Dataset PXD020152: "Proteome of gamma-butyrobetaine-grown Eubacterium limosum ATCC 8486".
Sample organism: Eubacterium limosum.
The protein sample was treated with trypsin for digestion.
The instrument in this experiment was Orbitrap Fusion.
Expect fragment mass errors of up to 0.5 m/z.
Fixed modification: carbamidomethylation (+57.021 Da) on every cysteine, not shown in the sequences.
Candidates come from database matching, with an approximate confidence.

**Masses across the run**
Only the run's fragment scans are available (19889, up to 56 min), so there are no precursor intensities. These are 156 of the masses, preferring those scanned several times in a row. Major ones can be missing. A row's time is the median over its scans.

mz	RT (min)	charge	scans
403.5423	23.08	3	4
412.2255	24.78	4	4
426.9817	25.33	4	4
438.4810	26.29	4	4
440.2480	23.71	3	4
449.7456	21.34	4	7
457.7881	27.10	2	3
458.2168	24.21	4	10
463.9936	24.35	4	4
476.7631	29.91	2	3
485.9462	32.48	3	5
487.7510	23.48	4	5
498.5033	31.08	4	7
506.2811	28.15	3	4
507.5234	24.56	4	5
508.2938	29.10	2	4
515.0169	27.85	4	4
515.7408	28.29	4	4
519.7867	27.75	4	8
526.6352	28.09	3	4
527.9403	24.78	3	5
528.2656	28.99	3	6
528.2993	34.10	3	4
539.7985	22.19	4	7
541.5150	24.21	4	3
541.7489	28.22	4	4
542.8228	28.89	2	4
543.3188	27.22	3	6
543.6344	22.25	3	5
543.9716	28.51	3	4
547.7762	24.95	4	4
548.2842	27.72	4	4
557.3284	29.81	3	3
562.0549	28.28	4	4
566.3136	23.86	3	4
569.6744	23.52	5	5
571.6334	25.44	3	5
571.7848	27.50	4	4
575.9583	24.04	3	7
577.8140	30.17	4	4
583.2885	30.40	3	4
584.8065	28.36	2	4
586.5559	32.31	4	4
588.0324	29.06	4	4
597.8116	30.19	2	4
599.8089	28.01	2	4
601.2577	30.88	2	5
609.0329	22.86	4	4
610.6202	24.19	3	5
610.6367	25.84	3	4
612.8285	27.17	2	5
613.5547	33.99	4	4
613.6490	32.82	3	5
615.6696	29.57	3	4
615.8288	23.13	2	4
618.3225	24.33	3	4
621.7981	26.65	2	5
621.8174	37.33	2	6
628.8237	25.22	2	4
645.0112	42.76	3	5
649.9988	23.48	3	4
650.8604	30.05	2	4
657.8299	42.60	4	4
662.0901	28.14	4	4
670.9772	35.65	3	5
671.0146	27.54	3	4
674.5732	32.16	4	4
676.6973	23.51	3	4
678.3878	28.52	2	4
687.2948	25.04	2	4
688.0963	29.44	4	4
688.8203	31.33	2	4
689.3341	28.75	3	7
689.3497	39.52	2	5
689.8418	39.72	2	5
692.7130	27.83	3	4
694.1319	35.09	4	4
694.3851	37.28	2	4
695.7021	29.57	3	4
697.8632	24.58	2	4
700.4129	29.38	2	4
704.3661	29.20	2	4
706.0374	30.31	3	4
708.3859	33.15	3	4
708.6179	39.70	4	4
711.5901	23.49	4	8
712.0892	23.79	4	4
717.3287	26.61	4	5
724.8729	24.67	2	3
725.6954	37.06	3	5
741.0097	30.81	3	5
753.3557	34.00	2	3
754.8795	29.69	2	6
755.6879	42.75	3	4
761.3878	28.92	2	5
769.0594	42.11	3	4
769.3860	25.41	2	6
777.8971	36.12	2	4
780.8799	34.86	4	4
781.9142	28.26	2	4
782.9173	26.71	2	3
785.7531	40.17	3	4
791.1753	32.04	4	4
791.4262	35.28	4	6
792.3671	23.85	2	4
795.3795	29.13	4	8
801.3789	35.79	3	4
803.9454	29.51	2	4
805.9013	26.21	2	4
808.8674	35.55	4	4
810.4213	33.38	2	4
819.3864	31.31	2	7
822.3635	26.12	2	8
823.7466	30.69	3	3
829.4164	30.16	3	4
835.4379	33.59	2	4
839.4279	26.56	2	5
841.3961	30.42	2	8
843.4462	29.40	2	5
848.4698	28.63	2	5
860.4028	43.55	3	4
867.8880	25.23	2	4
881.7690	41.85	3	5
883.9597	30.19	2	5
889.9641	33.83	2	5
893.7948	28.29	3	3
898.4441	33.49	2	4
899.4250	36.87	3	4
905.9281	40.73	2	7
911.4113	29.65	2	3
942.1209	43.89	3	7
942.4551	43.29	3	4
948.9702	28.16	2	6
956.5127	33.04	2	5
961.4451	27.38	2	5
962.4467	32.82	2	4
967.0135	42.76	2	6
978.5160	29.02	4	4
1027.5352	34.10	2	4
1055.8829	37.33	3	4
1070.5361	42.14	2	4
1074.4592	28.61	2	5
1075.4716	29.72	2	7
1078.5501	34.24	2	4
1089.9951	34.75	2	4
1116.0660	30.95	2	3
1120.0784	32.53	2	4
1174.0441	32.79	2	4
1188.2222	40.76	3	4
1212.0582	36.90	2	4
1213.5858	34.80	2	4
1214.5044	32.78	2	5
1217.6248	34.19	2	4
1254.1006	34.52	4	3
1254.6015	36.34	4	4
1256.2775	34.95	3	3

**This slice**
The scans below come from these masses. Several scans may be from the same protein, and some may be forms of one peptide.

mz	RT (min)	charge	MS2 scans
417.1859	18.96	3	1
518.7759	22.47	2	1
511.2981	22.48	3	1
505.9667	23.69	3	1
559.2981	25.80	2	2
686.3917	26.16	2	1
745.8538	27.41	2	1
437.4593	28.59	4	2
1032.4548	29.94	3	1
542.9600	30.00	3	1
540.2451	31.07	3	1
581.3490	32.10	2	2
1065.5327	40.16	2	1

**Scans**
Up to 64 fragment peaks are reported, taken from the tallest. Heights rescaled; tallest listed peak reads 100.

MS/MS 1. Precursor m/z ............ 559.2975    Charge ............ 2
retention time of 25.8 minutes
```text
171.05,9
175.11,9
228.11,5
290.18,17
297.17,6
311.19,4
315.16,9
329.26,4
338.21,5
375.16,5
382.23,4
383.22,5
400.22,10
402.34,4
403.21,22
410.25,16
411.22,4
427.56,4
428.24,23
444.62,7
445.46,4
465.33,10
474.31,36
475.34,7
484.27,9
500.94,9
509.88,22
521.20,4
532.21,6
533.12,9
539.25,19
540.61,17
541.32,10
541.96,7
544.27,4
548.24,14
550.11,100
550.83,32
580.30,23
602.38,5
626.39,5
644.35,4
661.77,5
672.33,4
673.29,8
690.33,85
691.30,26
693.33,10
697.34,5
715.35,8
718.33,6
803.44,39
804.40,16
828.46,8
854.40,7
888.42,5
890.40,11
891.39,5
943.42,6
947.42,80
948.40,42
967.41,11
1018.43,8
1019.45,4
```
Sequence: VAGSLESAIDR
Certainty: 0.99
Protein: Lactate utilization protein (B2M23_00975, A0AAC9QRI2)
Interpreted peaks: b2 (171.05); y1 (175.11); b3 (228.11); y2 (290.18); b4-H2O (297.17); b4 (315.16); a5 (400.22); y7²⁺ (402.34); y3 (403.21); b5-H2O (410.25); b5-H2O isotope (411.22); b5 (428.24); y9-H2O²⁺ (465.33); y4 (474.31); y4 isotope (475.34); y10-H2O²⁺ (500.94); y10²⁺ (509.88); b6-H2O (539.25); y5-NH3 (544.27); precursor-H2O²⁺ (550.11); b7-H2O (626.39); b7 (644.35); y6-H2O (672.33); y6-NH3 (673.29); y6 (690.33); y6 isotope (691.30); b8-H2O (697.34); b8 (715.35); y7 (803.44); y7 isotope (804.40); b9 (828.46); y8 (890.40); y8 isotope (891.39); b10 (943.42); y9 (947.42); y9 isotope (948.40); y10 (1018.43); y10 isotope (1019.45)

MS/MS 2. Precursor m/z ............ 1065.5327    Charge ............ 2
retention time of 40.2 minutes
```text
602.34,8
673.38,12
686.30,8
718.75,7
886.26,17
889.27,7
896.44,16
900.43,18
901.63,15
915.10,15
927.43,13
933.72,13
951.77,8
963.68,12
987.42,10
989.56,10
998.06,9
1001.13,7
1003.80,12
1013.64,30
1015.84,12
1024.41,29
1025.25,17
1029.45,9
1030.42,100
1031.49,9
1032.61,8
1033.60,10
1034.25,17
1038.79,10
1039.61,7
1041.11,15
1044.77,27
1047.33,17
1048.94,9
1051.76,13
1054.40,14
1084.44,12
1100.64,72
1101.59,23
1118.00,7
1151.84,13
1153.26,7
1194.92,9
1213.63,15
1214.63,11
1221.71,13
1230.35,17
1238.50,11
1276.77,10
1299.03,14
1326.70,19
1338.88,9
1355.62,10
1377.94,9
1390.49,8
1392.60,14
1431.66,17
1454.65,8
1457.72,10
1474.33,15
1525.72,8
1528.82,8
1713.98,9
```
Sequence: NIDM(ox)DAQLIAENIAGQLER
Certainty: 0.99
Protein: Small ribosomal subunit protein uS3 (rpsC, A0A0U3E0D1)
Interpreted peaks: y5 (602.34); y6 (673.38); y13-H2O²⁺ (718.75); a8 (889.27); y8 (900.43); y9 (1029.45); b9 (1030.42); b9 isotope (1031.49); b10-NH3 (1084.44); y10 (1100.64); y10 isotope (1101.59); y11 (1213.63); y11 isotope (1214.63); y12 (1326.70); y13 (1454.65); b13 (1457.72); y14 (1525.72); b14 (1528.82)

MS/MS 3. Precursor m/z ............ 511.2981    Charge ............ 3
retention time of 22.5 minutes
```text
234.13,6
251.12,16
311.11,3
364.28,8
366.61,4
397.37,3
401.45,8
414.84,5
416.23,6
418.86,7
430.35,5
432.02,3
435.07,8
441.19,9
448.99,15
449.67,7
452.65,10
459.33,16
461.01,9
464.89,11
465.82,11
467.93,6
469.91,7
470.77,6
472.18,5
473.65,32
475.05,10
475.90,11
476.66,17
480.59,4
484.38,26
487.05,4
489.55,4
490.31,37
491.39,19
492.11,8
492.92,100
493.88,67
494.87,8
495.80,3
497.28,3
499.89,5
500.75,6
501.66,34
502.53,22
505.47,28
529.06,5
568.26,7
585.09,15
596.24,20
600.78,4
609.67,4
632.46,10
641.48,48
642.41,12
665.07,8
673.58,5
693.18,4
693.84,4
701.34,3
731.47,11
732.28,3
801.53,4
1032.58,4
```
Sequence: IHIHTAKPGM(ox)IIGK
Certainty: 0.99
Protein: Small ribosomal subunit protein uS3 (rpsC, A0A0U3E0D1)
Interpreted peaks: b2 (251.12); b3 (364.28); b7²⁺ (401.45); y13³⁺ (473.65); precursor-H2O³⁺ (505.47); y11²⁺ (585.09); y12-H2O²⁺ (632.46); y12²⁺ (641.48); b12²⁺ (665.07); b6 (673.58); y7 (731.47); y7 isotope (732.28); b7 (801.53)

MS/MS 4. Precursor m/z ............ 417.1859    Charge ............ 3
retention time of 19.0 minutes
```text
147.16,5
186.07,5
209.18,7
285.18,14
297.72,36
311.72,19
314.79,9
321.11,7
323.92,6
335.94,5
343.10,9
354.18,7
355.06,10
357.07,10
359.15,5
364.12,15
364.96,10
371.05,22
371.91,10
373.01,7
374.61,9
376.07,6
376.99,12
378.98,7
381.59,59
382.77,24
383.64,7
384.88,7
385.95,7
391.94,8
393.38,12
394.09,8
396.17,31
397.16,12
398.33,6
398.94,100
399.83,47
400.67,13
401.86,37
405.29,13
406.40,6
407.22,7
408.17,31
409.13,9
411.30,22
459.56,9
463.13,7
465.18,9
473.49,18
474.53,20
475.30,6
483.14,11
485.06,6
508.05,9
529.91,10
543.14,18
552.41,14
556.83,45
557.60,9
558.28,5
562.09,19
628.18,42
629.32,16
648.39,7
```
Sequence: HFEAHYCASK
Certainty: 0.99
Protein: Lactate utilization protein (B2M23_00975, A0AAC9QRI2)
Interpreted peaks: y1 (147.16); b2 (285.18); b5²⁺ (311.72); y5²⁺ (314.79); b6²⁺ (393.38); b3-H2O (396.17); precursor-H2O³⁺ (411.30); y4 (465.18); b7²⁺ (473.49); y8²⁺ (483.14); b9²⁺ (552.41); y9²⁺ (556.83); y5 (628.18); y5 isotope (629.32)

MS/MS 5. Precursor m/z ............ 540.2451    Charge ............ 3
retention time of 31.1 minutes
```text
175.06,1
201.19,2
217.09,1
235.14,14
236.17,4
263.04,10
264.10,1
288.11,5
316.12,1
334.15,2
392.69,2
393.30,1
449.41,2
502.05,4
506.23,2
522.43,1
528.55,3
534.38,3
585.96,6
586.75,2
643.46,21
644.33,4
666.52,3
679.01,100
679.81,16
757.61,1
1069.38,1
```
Sequence: DFADCLIEDHDIR
Certainty: 0.99
Protein: Small ribosomal subunit protein uS3 (rpsC, A0A0U3E0D1)
Interpreted peaks: y1 (175.06); a2 (235.14); b2 (263.04); y2 (288.11); y6²⁺ (392.69); y12³⁺ (502.05); precursor-H2O³⁺ (534.38); y9²⁺ (585.96); y10²⁺ (643.46); b11²⁺ (666.52); y11²⁺ (679.01)

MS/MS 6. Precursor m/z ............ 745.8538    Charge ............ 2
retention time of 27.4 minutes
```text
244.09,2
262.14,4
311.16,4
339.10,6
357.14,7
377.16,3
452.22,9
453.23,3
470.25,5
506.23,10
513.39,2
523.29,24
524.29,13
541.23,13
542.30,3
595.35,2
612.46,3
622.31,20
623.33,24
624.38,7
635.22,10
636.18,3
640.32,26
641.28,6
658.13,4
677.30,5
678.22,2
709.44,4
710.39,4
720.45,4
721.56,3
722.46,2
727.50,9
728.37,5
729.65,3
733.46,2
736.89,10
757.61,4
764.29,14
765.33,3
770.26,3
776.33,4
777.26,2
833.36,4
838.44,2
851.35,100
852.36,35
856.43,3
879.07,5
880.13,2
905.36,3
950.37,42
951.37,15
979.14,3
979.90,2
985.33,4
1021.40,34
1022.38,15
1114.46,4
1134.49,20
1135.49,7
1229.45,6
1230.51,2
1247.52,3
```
Sequence: ENILAVSEEEDSR
Certainty: 0.99
Protein: Small ribosomal subunit protein uS3 (rpsC, A0A0U3E0D1)
Interpreted peaks: y2 (262.14); b3-H2O (339.10); b3 (357.14); y3 (377.16); b4-H2O (452.22); b4 (470.25); y4 (506.23); b5-H2O (523.29); b5 (541.23); b5 isotope (542.30); b6-H2O (622.31); b6-NH3 (623.33); y5 (635.22); y5 isotope (636.18); b6 (640.32); b6 isotope (641.28); b7-H2O (709.44); b7 (727.50); b7 isotope (728.37); precursor-H2O²⁺ (736.89); y6 (764.29); y6 isotope (765.33); y7-H2O (833.36); b8-H2O (838.44); y7 (851.35); y7 isotope (852.36); b8 (856.43); y8 (950.37); y8 isotope (951.37); b9 (985.33); y9 (1021.40); y9 isotope (1022.38); b10 (1114.46); y10 (1134.49); y10 isotope (1135.49); b11 (1229.45); y11 (1247.52)

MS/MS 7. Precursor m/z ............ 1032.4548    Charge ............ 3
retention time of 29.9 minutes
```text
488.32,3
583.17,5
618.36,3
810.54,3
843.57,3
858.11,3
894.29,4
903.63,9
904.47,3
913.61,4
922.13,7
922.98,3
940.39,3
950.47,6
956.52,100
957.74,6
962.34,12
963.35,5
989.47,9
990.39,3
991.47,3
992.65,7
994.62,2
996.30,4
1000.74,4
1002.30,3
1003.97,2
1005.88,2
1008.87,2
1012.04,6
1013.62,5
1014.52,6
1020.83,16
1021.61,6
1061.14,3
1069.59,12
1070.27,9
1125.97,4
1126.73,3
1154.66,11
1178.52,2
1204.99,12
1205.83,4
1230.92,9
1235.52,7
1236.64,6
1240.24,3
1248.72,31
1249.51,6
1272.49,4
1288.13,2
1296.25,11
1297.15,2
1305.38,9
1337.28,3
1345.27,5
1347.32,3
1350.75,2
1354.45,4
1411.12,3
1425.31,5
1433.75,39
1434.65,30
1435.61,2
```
Sequence: QTPCLSTGICGDCHSADCICSNIVITR
Certainty: 0.99
Protein: Lactate utilization protein (B2M23_00975, A0AAC9QRI2)
Interpreted peaks: y4 (488.32); y15²⁺ (903.63); y25³⁺ (956.52); y8 (962.34); y8 isotope (963.35); y17²⁺ (989.47); y18²⁺ (1069.59); y19²⁺ (1125.97); y20²⁺ (1154.66); y21²⁺ (1204.99); y10 (1235.52); y10 isotope (1236.64); y22²⁺ (1248.72); b12-H2O (1272.49); y23-H2O²⁺ or b23-NH3²⁺ (1296.25); y23²⁺ (1305.38); y11 (1350.75); y25²⁺ (1433.75)

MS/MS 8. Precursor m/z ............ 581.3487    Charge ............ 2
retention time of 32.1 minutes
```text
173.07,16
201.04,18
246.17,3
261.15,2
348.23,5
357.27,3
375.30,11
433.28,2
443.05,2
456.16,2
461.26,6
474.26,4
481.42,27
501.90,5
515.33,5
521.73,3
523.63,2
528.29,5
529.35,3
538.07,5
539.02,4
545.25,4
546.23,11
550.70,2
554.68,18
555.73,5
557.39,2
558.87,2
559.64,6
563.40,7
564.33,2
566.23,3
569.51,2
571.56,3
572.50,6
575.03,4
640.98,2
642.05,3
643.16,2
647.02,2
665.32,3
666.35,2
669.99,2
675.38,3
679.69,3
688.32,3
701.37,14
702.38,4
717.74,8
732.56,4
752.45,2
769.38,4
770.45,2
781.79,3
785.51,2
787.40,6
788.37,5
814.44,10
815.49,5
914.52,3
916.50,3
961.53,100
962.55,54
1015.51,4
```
Sequence: TVFINIVEVK
Certainty: 0.99
Protein: Small ribosomal subunit protein uS3 (rpsC, A0A0U3E0D1)
Interpreted peaks: a2 (173.07); b2 (201.04); y2 (246.17); b3 (348.23); y3 (375.30); a4 (433.28); b4 (461.26); y4 (474.26); y8²⁺ (481.42); b6 (688.32); y6 (701.37); y6 isotope (702.38); b7-H2O (769.38); b7 (787.40); y7 (814.44); y7 isotope (815.49); b8 (916.50); y8 (961.53); y8 isotope (962.55); b9 (1015.51)

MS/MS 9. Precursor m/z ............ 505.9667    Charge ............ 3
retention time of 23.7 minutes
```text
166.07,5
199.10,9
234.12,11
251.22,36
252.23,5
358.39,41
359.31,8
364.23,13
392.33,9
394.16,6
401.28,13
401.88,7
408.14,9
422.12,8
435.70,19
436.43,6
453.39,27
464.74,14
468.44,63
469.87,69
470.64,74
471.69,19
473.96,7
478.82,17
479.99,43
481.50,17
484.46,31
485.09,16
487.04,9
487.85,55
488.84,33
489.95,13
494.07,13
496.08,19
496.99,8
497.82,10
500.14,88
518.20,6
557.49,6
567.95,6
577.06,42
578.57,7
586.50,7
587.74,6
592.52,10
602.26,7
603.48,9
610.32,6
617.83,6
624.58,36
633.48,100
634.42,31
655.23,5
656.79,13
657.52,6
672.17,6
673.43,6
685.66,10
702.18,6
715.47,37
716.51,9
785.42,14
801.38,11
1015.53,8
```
Compared with scan 3, the neutral mass is about 15.99 Da lighter. Recurring here: that scan's b3, b6, b7 and b7²⁺. Moved by the same mass, divided by the ion's charge: that scan's b12²⁺ to 656.79, y7 to 715.47, y11²⁺ to 577.06, y12²⁺ to 633.48, y13³⁺ to 468.44.
Sequence: IHIHTAKPGMIIGK
Certainty: 0.99
Protein: Small ribosomal subunit protein uS3 (rpsC, A0A0U3E0D1)
Interpreted peaks: b2 or b4²⁺ (251.22); y7²⁺ (358.39); b3 (364.23); b7-H2O²⁺ (392.33); b7²⁺ (401.28); y8²⁺ (422.12); y13³⁺ (468.44); precursor-H2O³⁺ (500.14); y11-H2O²⁺ (567.95); y11²⁺ (577.06); b5 (602.26); y12²⁺ (633.48); b6-H2O (655.23); b12²⁺ (656.79); b6 (673.43); b13²⁺ (685.66); y13²⁺ (702.18); y7 (715.47); y7 isotope (716.51); b7 (801.38); y10 (1015.53)

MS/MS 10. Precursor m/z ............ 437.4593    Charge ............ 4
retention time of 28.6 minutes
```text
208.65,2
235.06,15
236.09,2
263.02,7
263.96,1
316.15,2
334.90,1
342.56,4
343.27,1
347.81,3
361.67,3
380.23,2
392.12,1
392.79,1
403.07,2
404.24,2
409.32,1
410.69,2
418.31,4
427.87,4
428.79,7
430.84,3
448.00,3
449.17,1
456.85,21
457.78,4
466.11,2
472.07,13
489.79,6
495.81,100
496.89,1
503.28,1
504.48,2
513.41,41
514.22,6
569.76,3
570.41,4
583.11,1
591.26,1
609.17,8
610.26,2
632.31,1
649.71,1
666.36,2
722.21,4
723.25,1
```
Relative to scan 5, this peptide measures about 128.09 Da heavier. Recurring here: scan 5's b2 and b11²⁺. Shifted by that mass, divided by the ion's charge: scan 5's y6²⁺ to 456.85 (y7²⁺ here).
Sequence: DFADCLIEDHDIRK
Certainty: 0.99
Protein: Small ribosomal subunit protein uS3 (rpsC, A0A0U3E0D1)
Interpreted peaks: a2 (235.06); b2 (263.02); b3-H2O (316.15); b7²⁺ (418.31); y7²⁺ (456.85); y11³⁺ (472.07); y12³⁺ (495.81); y8²⁺ (513.41); y9²⁺ (569.76); b5 (609.17); b5 isotope (610.26); b11²⁺ (666.36); b6 (722.21); b6 isotope (723.25)

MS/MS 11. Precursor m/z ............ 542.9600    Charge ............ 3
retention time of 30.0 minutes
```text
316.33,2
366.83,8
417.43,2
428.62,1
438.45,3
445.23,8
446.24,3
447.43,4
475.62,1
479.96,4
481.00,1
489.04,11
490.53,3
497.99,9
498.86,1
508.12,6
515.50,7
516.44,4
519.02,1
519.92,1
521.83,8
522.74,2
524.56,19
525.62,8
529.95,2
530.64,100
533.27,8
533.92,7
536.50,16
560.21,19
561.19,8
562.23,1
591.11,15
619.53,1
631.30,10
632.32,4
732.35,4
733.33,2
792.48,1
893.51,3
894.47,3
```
Sequence: not identified

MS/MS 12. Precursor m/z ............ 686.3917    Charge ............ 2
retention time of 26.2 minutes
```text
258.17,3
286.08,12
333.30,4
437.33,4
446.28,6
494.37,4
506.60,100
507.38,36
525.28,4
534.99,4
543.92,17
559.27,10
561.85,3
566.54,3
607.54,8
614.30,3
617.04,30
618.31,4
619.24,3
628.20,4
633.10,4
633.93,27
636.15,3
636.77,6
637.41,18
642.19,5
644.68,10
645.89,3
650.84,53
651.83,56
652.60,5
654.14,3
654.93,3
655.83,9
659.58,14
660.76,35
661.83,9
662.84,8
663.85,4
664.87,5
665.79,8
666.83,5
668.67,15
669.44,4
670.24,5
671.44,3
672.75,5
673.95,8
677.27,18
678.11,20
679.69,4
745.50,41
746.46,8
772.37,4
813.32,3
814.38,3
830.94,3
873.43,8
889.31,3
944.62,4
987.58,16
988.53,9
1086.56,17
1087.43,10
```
Sequence: VWVNKGEILTGR
Certainty: 0.99
Protein: Small ribosomal subunit protein uS3 (rpsC, A0A0U3E0D1)
Interpreted peaks: a2 (258.17); b2 (286.08); y8²⁺ (437.33); y4 (446.28); y9²⁺ (494.37); y10²⁺ (543.92); y5 (559.27); y11²⁺ (636.77); y6-H2O (670.24); precursor-H2O²⁺ (677.27); precursor-NH3²⁺ (678.11); y7 (745.50); y7 isotope (746.46); b7 (813.32); y8 (873.43); y9 (987.58); y9 isotope (988.53); y10 (1086.56); y10 isotope (1087.43)

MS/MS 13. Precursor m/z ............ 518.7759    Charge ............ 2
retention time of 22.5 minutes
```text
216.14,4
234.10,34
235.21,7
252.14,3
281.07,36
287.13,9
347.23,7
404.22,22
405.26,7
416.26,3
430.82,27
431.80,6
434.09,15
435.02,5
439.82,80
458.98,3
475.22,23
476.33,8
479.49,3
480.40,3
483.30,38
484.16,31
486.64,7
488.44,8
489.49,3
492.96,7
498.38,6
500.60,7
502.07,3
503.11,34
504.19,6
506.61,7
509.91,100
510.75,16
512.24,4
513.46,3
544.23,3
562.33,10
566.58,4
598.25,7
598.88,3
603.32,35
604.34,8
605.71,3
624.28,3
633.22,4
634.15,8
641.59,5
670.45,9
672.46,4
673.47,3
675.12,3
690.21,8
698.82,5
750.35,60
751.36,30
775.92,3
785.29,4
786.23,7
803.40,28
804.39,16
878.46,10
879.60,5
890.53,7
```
Sequence: ASQFQAGISK
Certainty: 0.99
Protein: Small ribosomal subunit protein uS3 (rpsC, A0A0U3E0D1)
Interpreted peaks: y2-H2O (216.14); y2 (234.10); b3 (287.13); y3 (347.23); y4 (404.22); y4 isotope (405.26); b4-H2O (416.26); y8-H2O²⁺ (430.82); b4 (434.09); b4 isotope (435.02); y8²⁺ (439.82); y5 (475.22); y5 isotope (476.33); y9²⁺ (483.30); precursor-H2O²⁺ (509.91); b5-H2O (544.23); b5 (562.33); y6 (603.32); y6 isotope (604.34); b6 (633.22); b7 (690.21); y7 (750.35); y7 isotope (751.36); b8-H2O (785.29); b8 (803.40); b8 isotope (804.39); y8 (878.46); y8 isotope (879.60); b9 (890.53)

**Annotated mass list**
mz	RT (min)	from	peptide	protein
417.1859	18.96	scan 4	HFEAHYCASK	Lactate utilization protein (A0AAC9QRI2)
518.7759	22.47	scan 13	ASQFQAGISK	rpsC
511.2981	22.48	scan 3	IHIHTAKPGM(ox)IIGK	rpsC
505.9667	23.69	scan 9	IHIHTAKPGMIIGK	rpsC
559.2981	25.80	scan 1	VAGSLESAIDR	Lactate utilization protein (A0AAC9QRI2)
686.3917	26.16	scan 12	VWVNKGEILTGR	rpsC
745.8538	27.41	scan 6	ENILAVSEEEDSR	rpsC
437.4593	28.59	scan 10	DFADCLIEDHDIRK	rpsC
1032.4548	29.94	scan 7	QTPCLSTGICGDCHSADCICSNIVITR	Lactate utilization protein (A0AAC9QRI2)
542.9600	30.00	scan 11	unknown	-
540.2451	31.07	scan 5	DFADCLIEDHDIR	rpsC
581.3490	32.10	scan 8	TVFINIVEVK	rpsC
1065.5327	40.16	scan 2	NIDM(ox)DAQLIAENIAGQLER	rpsC

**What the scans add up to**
- Scans 1, 4 and 7: 3 peptides of Lactate utilization protein (B2M23_00975, A0AAC9QRI2). These scans cover residues 23-32, 140-150 and 166-192 of its 211 residues.
- Scans 2, 3, 5, 6, 8, 9, 10, 12 and 13: 8 peptides of Small ribosomal subunit protein uS3 (rpsC, A0A0U3E0D1). These scans cover residues 28-41, 45-54, 66-79, 98-126 and 200-224 of its 240 residues.